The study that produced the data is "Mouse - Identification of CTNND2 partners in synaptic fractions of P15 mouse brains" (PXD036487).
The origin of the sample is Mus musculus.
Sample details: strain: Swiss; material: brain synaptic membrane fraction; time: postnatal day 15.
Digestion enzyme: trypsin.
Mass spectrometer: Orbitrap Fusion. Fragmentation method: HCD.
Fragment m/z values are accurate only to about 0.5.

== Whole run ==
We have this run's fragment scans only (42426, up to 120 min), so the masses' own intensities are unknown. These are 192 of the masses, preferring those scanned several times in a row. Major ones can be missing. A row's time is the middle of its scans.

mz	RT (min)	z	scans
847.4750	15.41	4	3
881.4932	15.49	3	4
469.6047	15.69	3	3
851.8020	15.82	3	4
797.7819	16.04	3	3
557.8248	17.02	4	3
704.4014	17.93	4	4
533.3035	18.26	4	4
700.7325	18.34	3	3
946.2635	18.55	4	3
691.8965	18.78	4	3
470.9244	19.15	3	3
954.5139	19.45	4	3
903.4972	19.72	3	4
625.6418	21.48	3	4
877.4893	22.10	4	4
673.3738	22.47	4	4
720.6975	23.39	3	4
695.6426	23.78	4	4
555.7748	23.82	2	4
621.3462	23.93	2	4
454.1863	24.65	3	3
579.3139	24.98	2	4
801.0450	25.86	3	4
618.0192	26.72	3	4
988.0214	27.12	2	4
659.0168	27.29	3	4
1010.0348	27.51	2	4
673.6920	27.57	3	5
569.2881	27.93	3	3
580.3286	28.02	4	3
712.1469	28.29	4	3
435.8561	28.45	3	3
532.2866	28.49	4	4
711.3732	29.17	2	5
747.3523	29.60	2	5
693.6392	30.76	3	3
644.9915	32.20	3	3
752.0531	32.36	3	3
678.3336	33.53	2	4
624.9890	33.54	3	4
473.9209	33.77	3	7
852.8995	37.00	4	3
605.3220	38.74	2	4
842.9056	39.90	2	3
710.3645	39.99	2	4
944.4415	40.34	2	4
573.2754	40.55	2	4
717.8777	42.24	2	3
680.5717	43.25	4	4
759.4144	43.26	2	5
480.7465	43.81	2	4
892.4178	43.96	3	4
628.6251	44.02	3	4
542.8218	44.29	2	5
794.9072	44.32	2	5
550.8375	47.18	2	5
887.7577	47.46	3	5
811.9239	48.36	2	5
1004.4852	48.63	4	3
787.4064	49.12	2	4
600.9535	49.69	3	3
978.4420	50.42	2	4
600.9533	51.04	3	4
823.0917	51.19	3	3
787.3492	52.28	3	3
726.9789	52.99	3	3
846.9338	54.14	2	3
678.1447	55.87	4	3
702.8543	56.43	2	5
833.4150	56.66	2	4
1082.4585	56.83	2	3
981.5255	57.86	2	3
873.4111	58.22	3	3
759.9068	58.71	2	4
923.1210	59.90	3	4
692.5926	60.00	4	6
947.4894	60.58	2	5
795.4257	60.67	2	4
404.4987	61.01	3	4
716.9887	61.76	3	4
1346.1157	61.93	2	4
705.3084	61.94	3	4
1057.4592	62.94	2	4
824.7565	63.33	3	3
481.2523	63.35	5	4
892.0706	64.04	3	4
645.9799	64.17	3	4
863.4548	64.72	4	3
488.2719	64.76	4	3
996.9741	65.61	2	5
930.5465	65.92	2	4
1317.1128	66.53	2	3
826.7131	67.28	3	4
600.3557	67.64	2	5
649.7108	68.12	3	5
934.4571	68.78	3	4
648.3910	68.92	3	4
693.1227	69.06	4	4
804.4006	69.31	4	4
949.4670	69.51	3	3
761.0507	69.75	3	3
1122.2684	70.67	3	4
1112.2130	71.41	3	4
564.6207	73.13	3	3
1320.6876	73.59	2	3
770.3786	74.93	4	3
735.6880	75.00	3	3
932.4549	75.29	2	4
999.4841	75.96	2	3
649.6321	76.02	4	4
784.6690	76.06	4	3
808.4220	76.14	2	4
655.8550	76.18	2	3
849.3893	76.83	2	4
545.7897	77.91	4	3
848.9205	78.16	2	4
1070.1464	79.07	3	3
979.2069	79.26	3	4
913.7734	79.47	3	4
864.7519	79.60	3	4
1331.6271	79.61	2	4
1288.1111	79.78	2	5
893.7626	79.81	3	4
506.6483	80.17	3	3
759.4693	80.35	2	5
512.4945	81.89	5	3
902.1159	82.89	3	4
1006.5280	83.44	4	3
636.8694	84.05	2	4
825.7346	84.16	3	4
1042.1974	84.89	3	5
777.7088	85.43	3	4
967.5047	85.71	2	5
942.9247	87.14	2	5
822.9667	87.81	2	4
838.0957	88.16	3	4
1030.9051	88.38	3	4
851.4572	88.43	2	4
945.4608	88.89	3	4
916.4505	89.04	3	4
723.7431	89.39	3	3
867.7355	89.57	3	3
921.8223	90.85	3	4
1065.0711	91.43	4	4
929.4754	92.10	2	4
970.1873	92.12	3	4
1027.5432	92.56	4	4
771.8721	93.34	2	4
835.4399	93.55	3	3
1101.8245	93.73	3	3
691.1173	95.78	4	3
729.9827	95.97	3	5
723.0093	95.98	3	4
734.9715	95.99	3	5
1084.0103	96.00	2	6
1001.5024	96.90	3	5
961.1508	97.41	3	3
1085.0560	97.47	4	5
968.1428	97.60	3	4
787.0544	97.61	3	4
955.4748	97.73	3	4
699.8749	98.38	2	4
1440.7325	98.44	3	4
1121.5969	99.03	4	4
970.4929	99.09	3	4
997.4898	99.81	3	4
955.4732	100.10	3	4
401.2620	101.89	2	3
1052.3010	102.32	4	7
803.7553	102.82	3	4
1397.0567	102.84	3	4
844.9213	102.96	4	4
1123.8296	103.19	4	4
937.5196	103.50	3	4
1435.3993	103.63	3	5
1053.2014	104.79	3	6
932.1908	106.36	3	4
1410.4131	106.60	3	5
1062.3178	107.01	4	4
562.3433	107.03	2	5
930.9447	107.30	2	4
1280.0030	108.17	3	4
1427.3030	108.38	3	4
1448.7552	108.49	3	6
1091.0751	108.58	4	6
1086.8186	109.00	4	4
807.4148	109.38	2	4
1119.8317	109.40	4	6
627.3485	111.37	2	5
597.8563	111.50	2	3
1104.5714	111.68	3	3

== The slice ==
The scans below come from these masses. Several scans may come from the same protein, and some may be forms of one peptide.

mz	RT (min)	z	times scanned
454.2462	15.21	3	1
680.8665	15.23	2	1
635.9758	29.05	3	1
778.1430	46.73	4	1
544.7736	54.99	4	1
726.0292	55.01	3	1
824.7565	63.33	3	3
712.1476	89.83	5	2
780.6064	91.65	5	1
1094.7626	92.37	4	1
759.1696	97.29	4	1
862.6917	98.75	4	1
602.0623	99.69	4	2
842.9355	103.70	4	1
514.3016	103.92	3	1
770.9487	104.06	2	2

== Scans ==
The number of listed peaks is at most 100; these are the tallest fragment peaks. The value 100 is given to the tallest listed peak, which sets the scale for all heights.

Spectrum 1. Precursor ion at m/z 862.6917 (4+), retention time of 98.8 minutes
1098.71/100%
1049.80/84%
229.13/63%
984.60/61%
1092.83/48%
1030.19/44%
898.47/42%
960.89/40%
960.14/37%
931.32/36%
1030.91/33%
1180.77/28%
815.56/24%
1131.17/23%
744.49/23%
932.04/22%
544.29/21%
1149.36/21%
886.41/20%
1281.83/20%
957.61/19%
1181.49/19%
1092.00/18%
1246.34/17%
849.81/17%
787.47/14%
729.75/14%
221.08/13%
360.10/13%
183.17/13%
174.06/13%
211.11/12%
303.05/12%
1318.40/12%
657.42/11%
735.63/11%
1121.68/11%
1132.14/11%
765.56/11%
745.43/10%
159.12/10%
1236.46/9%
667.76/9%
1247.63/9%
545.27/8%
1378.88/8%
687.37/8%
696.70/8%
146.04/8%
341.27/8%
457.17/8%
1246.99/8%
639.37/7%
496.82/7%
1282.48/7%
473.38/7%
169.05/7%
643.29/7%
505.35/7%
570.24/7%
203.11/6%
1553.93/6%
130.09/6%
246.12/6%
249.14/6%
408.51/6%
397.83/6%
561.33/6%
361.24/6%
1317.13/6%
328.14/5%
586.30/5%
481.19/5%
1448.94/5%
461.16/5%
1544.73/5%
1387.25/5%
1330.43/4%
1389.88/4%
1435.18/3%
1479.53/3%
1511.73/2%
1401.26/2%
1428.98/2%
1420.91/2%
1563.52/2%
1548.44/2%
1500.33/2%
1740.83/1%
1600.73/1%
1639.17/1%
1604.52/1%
Labelled peaks:
m/z 246.12: y2
m/z 473.38: y4
m/z 544.29: y5
m/z 744.49: y7
m/z 815.56: y8
m/z 408.51: y8 2+
m/z 957.61: y10
m/z 898.47: y26 3+
m/z 1544.73: y30 2+
m/z 1030.19: y30 3+
m/z 174.06: b1
m/z 303.05: b2
m/z 360.10: b3
m/z 457.17: b4
m/z 570.24: b5
m/z 1318.40: b12
m/z 1131.17: b21 2+
m/z 1180.77: b22 2+
m/z 787.47: b22 3+
m/z 1246.34: b23 2+
m/z 1281.83: b24 2+
m/z 1317.13: b25 2+
m/z 130.09: y1-NH3
m/z 341.27: y3-H2O
m/z 146.04: a1
m/z 229.13: b4 2+ or y2-NH3
m/z 657.42: y6 or b6
m/z 886.41: y9 or y17 2+
m/z 931.32: y27 3+ or b27 3+
m/z 960.14: y28 3+ or b9
m/z 545.27: y5 isotope
m/z 745.43: y7 isotope
Assignment: [Acetyl]-MEGPLSVFGDRSTGEAVRSQNVMAAASIANIVK [very high]
Protein: T-complex protein 1 subunit alpha (Tcp1, P11983)

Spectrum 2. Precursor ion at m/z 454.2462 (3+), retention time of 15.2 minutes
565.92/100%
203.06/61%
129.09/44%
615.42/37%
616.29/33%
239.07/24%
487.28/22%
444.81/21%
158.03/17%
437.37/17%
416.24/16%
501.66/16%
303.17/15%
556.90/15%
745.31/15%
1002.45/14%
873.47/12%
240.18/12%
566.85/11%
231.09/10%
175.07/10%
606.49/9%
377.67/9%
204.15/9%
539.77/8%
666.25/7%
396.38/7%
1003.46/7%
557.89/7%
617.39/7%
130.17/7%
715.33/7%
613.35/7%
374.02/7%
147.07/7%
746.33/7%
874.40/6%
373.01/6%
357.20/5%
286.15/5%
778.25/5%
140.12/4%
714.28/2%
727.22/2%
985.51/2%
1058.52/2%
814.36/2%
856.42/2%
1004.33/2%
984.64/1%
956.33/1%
Labelled peaks:
m/z 175.07: y1
m/z 303.17: y2
m/z 416.24: y3
m/z 487.28: y4
m/z 873.47: y7
m/z 437.37: y7 2+
m/z 1002.45: y8
m/z 501.66: y8 2+
m/z 565.92: y9 2+
m/z 377.67: y9 3+
m/z 615.42: y10 2+
m/z 231.09: b2
m/z 874.40: b7
m/z 1058.52: b9
m/z 158.03: y1-NH3
m/z 556.90: y9-H2O 2+
m/z 606.49: y10-H2O 2+
m/z 203.06: a2
m/z 745.31: y6 or b6
m/z 1003.46: y8 isotope
Assignment: MVKEKEEAIQR [very high]
Protein: Formin-like protein 2 (Fmnl2, A2APV2)

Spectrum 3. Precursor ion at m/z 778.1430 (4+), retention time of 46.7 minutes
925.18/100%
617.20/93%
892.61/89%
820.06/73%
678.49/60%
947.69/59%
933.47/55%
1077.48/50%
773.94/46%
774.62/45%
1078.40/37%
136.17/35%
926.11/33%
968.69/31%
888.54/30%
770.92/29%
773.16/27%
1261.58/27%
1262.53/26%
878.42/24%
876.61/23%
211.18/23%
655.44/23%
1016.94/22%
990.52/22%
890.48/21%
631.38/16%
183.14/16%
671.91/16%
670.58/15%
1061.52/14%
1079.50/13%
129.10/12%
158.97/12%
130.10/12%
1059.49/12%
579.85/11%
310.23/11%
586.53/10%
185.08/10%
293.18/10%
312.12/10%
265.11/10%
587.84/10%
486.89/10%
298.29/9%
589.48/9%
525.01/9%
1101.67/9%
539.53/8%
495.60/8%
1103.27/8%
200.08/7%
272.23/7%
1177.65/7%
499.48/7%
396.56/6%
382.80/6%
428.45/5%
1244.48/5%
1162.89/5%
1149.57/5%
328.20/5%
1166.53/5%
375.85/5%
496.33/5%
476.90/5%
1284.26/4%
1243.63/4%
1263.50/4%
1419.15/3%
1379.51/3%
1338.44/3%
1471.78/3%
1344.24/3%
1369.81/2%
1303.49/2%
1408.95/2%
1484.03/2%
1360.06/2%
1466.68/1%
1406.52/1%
Labelled peaks:
m/z 655.44: y7
m/z 328.20: y7 2+
m/z 525.01: y11 2+
m/z 1177.65: y12
m/z 589.48: y12 2+
m/z 820.06: y17 2+
m/z 876.61: y18 2+
m/z 925.18: y19 2+
m/z 617.20: y19 3+
m/z 968.69: y20 2+
m/z 1016.94: y21 2+
m/z 678.49: y21 3+
m/z 293.18: b2
m/z 990.52: b8
m/z 1077.48: b9
m/z 539.53: b9 2+
m/z 587.84: b10 2+
m/z 1261.58: b11
m/z 631.38: b11 2+
m/z 1471.78: b13
m/z 129.10: y1-H2O
m/z 1059.49: b9-H2O
m/z 1243.63: b11-H2O
m/z 1244.48: b11-NH3
m/z 265.11: a2
m/z 773.94: p-H2O 4+
m/z 136.17: immonium Y
m/z 1078.40: b9 isotope
m/z 1262.53: b11 isotope
Assignment: YEALREEVSPSPLSSSTVEGAQHPPAAATK [high]
Protein: Synergin gamma (Synrg, Q5SV85)

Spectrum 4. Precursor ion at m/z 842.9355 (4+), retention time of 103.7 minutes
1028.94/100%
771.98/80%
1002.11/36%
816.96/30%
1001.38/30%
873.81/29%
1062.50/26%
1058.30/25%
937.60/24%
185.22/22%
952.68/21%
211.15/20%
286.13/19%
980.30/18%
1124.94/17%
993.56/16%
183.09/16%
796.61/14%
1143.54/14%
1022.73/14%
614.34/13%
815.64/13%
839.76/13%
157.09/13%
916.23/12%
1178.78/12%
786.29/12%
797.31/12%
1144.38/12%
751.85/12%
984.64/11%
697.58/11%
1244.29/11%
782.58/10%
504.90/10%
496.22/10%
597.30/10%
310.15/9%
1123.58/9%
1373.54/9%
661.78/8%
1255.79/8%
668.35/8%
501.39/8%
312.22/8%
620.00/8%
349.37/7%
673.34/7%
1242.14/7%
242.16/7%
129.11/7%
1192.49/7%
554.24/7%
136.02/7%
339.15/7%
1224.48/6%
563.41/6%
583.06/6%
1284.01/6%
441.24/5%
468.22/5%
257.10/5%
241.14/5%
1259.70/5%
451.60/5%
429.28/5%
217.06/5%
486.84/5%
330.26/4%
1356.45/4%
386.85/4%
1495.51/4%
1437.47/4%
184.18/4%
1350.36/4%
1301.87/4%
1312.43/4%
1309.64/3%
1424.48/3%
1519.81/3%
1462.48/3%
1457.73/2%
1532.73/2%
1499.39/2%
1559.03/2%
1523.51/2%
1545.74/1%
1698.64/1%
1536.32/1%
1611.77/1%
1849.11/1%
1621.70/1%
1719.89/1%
Labelled peaks:
m/z 554.24: y4
m/z 816.96: y13 2+
m/z 873.81: y14 2+
m/z 937.60: y15 2+
m/z 1001.38: y16 2+
m/z 668.35: y16 3+
m/z 1058.30: y17 2+
m/z 1143.54: y19 2+
m/z 1178.78: y20 2+
m/z 786.29: y20 3+
m/z 1244.29: y21 2+
m/z 1373.54: y23 2+
m/z 916.23: y23 3+
m/z 1437.47: y24 2+
m/z 1028.94: y26 3+
m/z 1062.50: y27 3+
m/z 185.22: b2
m/z 286.13: b3
m/z 496.22: b5
m/z 1123.58: b11-H2O
m/z 157.09: a2 or y1-H2O
m/z 136.02: immonium Y
Assignment: ALTPLQEEMAGLLQQIEVERSLYSDHELR [very high]
Protein: Large ribosomal subunit protein mL46 (Mrpl46, Q9EQI8)

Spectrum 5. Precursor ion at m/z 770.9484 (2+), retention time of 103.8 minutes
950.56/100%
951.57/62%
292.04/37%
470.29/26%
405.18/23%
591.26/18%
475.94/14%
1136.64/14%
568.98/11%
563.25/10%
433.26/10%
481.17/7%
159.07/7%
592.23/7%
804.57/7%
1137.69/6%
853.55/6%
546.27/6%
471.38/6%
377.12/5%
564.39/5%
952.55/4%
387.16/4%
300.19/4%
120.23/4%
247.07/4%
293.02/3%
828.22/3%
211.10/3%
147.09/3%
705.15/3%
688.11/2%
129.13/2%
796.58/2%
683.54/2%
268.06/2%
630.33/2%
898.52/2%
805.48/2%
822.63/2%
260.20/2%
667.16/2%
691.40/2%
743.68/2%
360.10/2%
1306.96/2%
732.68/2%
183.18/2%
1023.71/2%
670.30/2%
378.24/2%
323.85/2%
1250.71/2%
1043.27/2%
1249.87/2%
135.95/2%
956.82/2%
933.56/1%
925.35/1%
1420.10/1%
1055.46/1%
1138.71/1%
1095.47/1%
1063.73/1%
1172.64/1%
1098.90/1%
Labelled peaks:
m/z 147.09: y1
m/z 260.20: y2
m/z 470.29: y4
m/z 683.54: y6
m/z 796.58: y7
m/z 853.55: y8
m/z 950.56: y9
m/z 475.94: y9 2+
m/z 1136.64: y10
m/z 568.98: y10 2+
m/z 292.04: b3
m/z 405.18: b4
m/z 591.26: b5
m/z 129.13: y1-H2O
m/z 387.16: b4-H2O
m/z 670.30: b6-H2O
m/z 377.12: a4
m/z 563.25: a5
m/z 159.07: immonium W
m/z 471.38: y4 isotope
m/z 592.23: b5 isotope
m/z 951.57: y9 isotope
m/z 1137.69: y10 isotope
Assignment: SGFLWPGLNVPLIK [very high]
Protein: Small ribosomal subunit protein uS5m (Mrps5, Q99N87)

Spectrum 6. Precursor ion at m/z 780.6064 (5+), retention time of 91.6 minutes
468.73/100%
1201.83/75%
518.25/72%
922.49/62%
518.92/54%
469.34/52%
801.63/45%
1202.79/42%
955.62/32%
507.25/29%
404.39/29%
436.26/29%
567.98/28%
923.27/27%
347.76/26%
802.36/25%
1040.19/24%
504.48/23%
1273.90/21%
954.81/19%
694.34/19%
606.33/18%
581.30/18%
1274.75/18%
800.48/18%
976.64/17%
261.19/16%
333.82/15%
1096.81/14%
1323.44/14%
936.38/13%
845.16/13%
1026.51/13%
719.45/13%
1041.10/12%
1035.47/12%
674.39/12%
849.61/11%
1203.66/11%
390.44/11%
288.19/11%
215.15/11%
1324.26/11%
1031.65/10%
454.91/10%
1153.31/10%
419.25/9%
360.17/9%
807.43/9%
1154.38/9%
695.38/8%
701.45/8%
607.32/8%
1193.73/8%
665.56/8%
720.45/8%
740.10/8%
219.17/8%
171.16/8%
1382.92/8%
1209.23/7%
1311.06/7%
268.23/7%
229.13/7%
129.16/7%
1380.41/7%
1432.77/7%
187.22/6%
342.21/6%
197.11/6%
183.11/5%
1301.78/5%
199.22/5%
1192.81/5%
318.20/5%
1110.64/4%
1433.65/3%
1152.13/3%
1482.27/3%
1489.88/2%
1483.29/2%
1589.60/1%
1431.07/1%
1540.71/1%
Labelled peaks:
m/z 261.19: y2
m/z 360.17: y3
m/z 701.45: y6
m/z 800.48: y7
m/z 1026.51: y9
m/z 1040.19: y18 2+
m/z 1096.81: y19 2+
m/z 1153.31: y20 2+
m/z 1201.83: y21 2+
m/z 801.63: y21 3+
m/z 1311.06: y23 2+
m/z 1382.92: y25 2+
m/z 922.49: y25 3+
m/z 955.62: y26 3+
m/z 1482.27: y27 2+
m/z 581.30: b5
m/z 694.34: b6
m/z 347.76: b6 2+
m/z 807.43: b7
m/z 404.39: b7 2+
m/z 936.38: b8
m/z 468.73: b8 2+
m/z 1035.47: b9
m/z 518.25: b9 2+
m/z 567.98: b10 2+
m/z 129.16: y1-H2O
m/z 342.21: y3-H2O
m/z 1192.81: y21-H2O 2+
m/z 1301.78: y23-H2O 2+
m/z 845.16: y22 3+ or b16-H2O 2+
m/z 695.38: b6 isotope
Assignment: DGRDHIIEVVGSSMPLIGDHQDEDKQLIVELVVNK at M+1 [high]
Protein: Synapsin-1 (Syn1, O88935)

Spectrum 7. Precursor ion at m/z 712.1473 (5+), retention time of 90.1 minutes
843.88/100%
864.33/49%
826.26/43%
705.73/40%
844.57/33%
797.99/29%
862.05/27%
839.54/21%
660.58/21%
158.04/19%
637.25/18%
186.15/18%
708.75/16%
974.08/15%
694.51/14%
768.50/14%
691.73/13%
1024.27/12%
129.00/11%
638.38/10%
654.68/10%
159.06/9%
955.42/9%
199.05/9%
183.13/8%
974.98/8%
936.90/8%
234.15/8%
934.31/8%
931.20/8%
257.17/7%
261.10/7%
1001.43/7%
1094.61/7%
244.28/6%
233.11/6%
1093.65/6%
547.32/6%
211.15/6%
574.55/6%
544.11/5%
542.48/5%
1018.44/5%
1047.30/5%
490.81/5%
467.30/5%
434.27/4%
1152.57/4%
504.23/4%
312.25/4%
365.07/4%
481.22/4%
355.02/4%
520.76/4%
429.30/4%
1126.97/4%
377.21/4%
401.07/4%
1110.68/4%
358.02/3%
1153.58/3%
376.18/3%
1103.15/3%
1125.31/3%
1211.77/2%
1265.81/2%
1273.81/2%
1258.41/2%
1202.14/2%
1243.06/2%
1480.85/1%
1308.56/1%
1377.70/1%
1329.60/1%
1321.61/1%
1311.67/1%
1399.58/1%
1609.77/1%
Labelled peaks:
m/z 234.15: y2
m/z 365.07: y3
m/z 183.13: y3 2+
m/z 1024.27: y9
m/z 1152.57: y10
m/z 1609.77: y14
m/z 862.05: y15 2+
m/z 974.08: y17 2+
m/z 768.50: y20 3+
m/z 186.15: b2
m/z 257.17: b3
m/z 547.32: y5-H2O
m/z 481.22: b5-H2O
m/z 637.25: b6-H2O
m/z 158.04: a2
m/z 129.00: y1-H2O or b3 2+
m/z 708.75: p-H2O 5+
m/z 1153.58: y10 isotope
Assignment: NAALERVEELEENISHLSEKLQDTENEAMSK [high]
Protein: Formin-like protein 2 (Fmnl2, A2APV2)

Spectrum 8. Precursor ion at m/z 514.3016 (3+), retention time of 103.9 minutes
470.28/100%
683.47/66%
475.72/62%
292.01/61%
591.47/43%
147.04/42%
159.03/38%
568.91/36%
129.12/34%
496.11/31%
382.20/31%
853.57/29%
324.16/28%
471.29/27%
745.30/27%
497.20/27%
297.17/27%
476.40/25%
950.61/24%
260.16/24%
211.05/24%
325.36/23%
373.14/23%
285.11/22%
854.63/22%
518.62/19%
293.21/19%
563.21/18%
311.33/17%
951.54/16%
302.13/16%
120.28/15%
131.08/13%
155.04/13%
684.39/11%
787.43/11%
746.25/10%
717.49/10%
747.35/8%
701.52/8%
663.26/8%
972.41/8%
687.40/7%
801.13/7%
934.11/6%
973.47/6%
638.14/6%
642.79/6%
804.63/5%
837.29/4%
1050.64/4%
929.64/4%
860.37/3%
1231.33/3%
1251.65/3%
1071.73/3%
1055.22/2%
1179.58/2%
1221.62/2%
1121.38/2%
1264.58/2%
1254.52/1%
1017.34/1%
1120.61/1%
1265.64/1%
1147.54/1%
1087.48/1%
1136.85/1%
Same neutral mass as scan 5, at another charge and at about the same time. Shared peaks include that scan's y1, y2, y4, y6, y8, y9, y9 2+ and y10 2+.
Labelled peaks:
m/z 147.04: y1
m/z 260.16: y2
m/z 470.28: y4
m/z 285.11: y5 2+
m/z 683.47: y6
m/z 853.57: y8
m/z 950.61: y9
m/z 475.72: y9 2+
m/z 568.91: y10 2+
m/z 292.01: b3
m/z 591.47: b5
m/z 745.30: b7
m/z 972.41: b9
m/z 1071.73: b10
m/z 129.12: y1-H2O
m/z 563.21: a5
m/z 373.14: y3 or b7 2+
m/z 120.28: immonium F
m/z 159.03: immonium W
m/z 471.29: y4 isotope
m/z 684.39: y6 isotope
m/z 746.25: b7 isotope
m/z 951.54: y9 isotope
Assignment: SGFLWPGLNVPLIK [very high]
Protein: Small ribosomal subunit protein uS5m (Mrps5, Q99N87)

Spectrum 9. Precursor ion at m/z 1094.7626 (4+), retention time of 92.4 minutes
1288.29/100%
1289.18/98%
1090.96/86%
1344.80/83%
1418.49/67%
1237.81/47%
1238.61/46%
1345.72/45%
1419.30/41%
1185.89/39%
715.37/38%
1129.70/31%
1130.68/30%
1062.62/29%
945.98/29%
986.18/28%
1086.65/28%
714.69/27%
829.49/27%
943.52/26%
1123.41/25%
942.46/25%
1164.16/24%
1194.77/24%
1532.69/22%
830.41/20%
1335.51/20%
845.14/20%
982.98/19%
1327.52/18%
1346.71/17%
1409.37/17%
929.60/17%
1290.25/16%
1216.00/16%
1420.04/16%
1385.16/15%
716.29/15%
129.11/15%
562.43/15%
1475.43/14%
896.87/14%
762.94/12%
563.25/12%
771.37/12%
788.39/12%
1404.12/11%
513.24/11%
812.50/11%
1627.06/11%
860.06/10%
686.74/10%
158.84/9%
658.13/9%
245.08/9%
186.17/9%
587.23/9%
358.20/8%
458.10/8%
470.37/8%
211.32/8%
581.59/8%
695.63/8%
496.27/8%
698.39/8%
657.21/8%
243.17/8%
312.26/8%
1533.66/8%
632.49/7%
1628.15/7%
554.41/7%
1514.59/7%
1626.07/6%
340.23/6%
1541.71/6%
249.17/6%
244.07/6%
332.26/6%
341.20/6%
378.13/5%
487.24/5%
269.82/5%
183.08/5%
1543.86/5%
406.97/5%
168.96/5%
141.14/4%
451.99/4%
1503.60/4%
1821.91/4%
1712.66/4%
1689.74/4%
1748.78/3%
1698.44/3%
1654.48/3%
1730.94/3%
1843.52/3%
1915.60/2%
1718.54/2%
Labelled peaks:
m/z 513.24: y4
m/z 1129.70: y18 2+
m/z 1237.81: y20 2+
m/z 1288.29: y21 2+
m/z 1344.80: y22 2+
m/z 896.87: y22 3+
m/z 1418.49: y23 2+
m/z 945.98: y23 3+
m/z 458.10: b4
m/z 587.23: b5
m/z 829.49: b7
m/z 942.46: b8
m/z 1541.71: b13
m/z 771.37: b13 2+
m/z 845.14: b14 2+
m/z 243.17: y2-H2O
m/z 358.20: y3-H2O
m/z 1409.37: y23-H2O 2+
m/z 1821.91: y30-H2O 2+
m/z 312.26: b3-NH3
m/z 698.39: b6-H2O
m/z 812.50: b7-NH3
m/z 986.18: y15 2+ or y7
m/z 1086.65: b19-H2O 2+ or b28-H2O 3+
m/z 1335.51: y10-H2O or y22-H2O 2+
Assignment: KLSEEEILENQDLFLTSEATDYGRQLHDDYFYHDEL [very high]
Protein: Reticulocalbin-2 (Rcn2, Q8BP92)

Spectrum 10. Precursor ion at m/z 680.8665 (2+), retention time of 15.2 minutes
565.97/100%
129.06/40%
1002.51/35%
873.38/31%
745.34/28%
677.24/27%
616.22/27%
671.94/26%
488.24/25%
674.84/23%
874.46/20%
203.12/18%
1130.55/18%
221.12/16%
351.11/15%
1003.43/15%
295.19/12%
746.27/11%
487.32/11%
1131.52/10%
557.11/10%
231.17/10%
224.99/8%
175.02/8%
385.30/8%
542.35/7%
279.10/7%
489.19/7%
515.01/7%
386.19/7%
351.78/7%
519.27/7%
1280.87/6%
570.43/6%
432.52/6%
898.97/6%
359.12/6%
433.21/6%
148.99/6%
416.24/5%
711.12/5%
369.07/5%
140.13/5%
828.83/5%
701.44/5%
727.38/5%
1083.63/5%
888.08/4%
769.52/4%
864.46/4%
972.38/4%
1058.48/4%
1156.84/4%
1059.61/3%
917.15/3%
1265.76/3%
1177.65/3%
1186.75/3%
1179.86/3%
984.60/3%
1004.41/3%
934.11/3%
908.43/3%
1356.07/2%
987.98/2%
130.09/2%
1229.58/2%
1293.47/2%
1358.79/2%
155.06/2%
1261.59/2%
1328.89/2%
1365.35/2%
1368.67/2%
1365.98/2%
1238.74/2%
The same neutral mass as scan 2, in a different charge state and at about the same time. Shared peaks include that scan's b2, b9, y1, y3, y4, y7, y8 and y9 2+.
Labelled peaks:
m/z 175.02: y1
m/z 416.24: y3
m/z 487.32: y4
m/z 873.38: y7
m/z 1002.51: y8
m/z 1130.55: y9
m/z 565.97: y9 2+
m/z 1229.58: y10
m/z 231.17: b2
m/z 359.12: b3
m/z 488.24: b4
m/z 1058.48: b9
m/z 1186.75: b10
m/z 984.60: y8-H2O
m/z 203.12: a2
m/z 616.22: y5 or b5
m/z 745.34: y6 or b6
m/z 671.94: p-H2O 2+
m/z 489.19: b4 isotope
m/z 1003.43: y8 isotope
m/z 1059.61: b9 isotope
m/z 1131.52: y9 isotope
Assignment: MVKEKEEAIQR [very high]
Protein: Formin-like protein 2 (Fmnl2, A2APV2)

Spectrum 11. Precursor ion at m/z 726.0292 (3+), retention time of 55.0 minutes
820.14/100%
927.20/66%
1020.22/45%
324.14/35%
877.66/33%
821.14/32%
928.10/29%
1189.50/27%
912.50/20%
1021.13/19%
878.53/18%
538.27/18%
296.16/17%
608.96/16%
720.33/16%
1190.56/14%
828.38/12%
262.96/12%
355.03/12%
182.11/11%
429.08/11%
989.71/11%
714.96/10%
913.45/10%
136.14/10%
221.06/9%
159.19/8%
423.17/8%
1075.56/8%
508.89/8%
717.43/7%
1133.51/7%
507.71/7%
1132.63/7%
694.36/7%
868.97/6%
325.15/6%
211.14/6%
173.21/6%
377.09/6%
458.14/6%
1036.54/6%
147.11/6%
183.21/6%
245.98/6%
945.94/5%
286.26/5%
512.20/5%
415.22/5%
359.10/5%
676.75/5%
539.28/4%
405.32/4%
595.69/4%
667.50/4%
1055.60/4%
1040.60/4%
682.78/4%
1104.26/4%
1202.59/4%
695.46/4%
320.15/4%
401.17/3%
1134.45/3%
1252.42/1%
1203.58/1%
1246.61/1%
Labelled peaks:
m/z 608.96: y11 2+
m/z 714.96: y13 2+
m/z 820.14: y15 2+
m/z 877.66: y16 2+
m/z 927.20: y17 2+
m/z 1020.22: y18 2+
m/z 324.14: b2
m/z 423.17: b3
m/z 538.27: b4
m/z 405.32: b3-H2O
m/z 296.16: a2
m/z 159.19: immonium W
m/z 539.28: b4 isotope
Assignment: HWVDPLPDAEGRQIAANMR [very high]
Protein: ATP-dependent RNA helicase DHX8 (Dhx8, A2A4P0)

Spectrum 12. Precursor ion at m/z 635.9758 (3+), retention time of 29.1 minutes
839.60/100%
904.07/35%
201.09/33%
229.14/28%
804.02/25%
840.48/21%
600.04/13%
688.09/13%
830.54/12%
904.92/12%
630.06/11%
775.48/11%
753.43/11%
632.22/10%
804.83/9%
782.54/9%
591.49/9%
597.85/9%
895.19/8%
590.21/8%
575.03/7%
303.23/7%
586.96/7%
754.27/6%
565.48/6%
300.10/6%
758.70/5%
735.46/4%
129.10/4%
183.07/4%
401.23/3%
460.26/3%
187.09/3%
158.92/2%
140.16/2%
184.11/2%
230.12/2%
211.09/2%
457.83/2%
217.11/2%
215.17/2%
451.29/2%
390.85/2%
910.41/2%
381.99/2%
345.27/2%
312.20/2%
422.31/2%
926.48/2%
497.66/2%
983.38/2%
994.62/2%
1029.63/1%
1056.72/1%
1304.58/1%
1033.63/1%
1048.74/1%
Labelled peaks:
m/z 303.23: y2
m/z 688.09: y10 2+
m/z 753.43: y11 2+
m/z 804.02: y12 2+
m/z 839.60: y13 2+
m/z 904.07: y14 2+
m/z 229.14: b2
m/z 300.10: b3
m/z 129.10: y1-H2O
m/z 830.54: y13-H2O 2+
m/z 895.19: y14-H2O 2+
m/z 211.09: b2-H2O
m/z 201.09: a2
m/z 158.92: immonium W
Assignment: VEATMVEQREEWDRK [very high]
Protein: Small ribosomal subunit protein uS5m (Mrps5, Q99N87)

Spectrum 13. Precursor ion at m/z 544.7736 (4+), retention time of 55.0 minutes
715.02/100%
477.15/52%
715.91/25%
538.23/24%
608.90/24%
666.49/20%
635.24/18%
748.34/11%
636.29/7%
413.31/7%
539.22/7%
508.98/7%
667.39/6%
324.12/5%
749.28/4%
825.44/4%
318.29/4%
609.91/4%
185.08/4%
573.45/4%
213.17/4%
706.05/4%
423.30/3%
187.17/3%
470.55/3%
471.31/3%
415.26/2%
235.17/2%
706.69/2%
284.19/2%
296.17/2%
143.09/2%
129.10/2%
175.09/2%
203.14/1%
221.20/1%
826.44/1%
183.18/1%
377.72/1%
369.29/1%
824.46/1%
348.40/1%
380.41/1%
The same neutral mass as scan 11, at another charge and at about the same time. Recurring here: that scan's b2, b4, y11 2+ and y13 2+.
Labelled peaks:
m/z 175.09: y1
m/z 573.45: y10 2+
m/z 608.90: y11 2+
m/z 666.49: y12 2+
m/z 715.02: y13 2+
m/z 477.15: y13 3+
m/z 324.12: b2
m/z 538.23: b4
m/z 635.24: b5
m/z 318.29: b5 2+
m/z 748.34: b6
m/z 539.22: b4 isotope
m/z 636.29: b5 isotope
m/z 749.28: b6 isotope
Assignment: HWVDPLPDAEGRQIAANMR [very high]
Protein: ATP-dependent RNA helicase DHX8 (Dhx8, A2A4P0)

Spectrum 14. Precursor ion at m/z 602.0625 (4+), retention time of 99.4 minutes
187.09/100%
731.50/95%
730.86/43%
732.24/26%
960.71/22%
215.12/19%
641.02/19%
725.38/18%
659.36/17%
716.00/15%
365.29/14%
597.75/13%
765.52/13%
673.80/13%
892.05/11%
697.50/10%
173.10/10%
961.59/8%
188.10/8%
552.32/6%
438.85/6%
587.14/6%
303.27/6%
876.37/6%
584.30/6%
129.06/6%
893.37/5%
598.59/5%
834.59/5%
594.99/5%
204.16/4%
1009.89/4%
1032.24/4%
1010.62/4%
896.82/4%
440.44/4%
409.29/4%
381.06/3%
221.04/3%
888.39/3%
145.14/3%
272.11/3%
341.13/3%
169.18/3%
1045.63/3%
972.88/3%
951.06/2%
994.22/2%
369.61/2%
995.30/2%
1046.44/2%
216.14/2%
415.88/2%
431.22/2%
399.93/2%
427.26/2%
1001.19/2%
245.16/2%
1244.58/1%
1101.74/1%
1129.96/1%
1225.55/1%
Labelled peaks: no ion series assigned
Assignment: unassigned

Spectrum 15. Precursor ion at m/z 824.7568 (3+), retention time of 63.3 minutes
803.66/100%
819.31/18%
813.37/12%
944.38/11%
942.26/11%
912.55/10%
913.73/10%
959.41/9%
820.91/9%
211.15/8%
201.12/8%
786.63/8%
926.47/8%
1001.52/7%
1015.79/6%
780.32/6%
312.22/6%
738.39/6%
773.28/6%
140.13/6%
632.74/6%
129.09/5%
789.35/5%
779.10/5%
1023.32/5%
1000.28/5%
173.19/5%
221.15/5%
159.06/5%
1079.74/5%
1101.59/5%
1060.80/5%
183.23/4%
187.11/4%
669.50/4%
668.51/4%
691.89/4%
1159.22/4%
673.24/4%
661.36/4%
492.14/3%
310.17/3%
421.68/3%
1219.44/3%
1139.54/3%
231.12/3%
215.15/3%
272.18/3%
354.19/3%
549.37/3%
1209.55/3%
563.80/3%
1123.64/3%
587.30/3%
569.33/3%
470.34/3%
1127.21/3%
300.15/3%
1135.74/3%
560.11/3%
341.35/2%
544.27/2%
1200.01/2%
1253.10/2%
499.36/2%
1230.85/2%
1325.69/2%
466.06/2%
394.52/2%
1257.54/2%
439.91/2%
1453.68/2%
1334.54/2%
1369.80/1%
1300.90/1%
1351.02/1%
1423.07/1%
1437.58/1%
Labelled peaks: no ion series assigned
Assignment: unidentified

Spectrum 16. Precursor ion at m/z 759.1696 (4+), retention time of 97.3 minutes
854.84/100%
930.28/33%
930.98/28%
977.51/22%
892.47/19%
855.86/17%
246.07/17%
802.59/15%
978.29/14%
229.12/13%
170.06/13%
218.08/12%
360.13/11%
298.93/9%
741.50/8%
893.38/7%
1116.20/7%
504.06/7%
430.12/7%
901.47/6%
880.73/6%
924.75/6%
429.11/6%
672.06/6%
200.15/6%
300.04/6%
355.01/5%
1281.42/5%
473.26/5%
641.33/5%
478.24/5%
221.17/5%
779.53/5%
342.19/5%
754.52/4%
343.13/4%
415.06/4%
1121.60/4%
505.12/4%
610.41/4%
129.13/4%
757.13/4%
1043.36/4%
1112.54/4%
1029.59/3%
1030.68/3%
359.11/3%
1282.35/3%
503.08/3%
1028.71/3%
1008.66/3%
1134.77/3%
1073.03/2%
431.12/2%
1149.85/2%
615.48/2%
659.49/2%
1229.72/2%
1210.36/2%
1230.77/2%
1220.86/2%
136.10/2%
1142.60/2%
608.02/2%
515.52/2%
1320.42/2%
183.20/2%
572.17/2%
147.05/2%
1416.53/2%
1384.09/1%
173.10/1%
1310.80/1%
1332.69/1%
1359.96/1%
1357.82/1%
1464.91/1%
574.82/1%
Labelled peaks:
m/z 478.24: y4
m/z 802.59: y7
m/z 901.47: y8
m/z 1029.59: y9
m/z 1142.60: y10
m/z 1229.72: y11
m/z 615.48: y11 2+
m/z 672.06: y12 2+
m/z 1281.42: y23 2+
m/z 854.84: y23 3+
m/z 930.28: y25 3+
m/z 246.07: b2
m/z 360.13: b3
m/z 473.26: b4
m/z 129.13: y1-H2O
m/z 229.12: b2-NH3
m/z 342.19: b3-H2O
m/z 218.08: a2
m/z 892.47: b8-NH3 or y24 3+
Assignment: NMNLPEIPRNINIGDISIKVPNLPSFK [very high]
Protein: AP-3 complex subunit sigma-1 (Ap3s1, Q9DCR2)

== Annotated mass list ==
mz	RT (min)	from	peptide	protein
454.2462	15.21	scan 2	MVKEKEEAIQR	Fmnl2
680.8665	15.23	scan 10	MVKEKEEAIQR	Fmnl2
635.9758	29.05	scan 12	VEATMVEQREEWDRK	Mrps5
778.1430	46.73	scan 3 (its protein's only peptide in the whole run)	YEALREEVSPSPLSSSTVEGAQHPPAAATK	Synrg (rests on one peptide)
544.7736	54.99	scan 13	HWVDPLPDAEGRQIAANMR	Dhx8
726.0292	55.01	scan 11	HWVDPLPDAEGRQIAANMR	Dhx8
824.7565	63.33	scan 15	not assigned	-
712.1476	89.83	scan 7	NAALERVEELEENISHLSEKLQDTENEAMSK	Fmnl2
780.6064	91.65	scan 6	DGRDHIIEVVGSSMPLIGDHQDEDKQLIVELVVNK at M+1	Syn1
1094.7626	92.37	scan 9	KLSEEEILENQDLFLTSEATDYGRQLHDDYFYHDEL	Rcn2
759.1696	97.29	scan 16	NMNLPEIPRNINIGDISIKVPNLPSFK	Ap3s1
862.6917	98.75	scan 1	[Acetyl]-MEGPLSVFGDRSTGEAVRSQNVMAAASIANIVK	Tcp1
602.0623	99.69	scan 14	not assigned	-
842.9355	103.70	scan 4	ALTPLQEEMAGLLQQIEVERSLYSDHELR	Mrpl46
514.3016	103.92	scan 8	SGFLWPGLNVPLIK	Mrps5
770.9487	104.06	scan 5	SGFLWPGLNVPLIK	Mrps5

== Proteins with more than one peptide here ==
- Scans 2, 7 and 10: 2 peptides of Formin-like protein 2 (Fmnl2, A2APV2). These scans cover residues 389-419 and 454-464 of its 1086 residues.
- Scans 5, 8 and 12: 2 peptides of Small ribosomal subunit protein uS5m (Mrps5, Q99N87). These scans cover residues 139-152 and 170-184 of its 432 residues.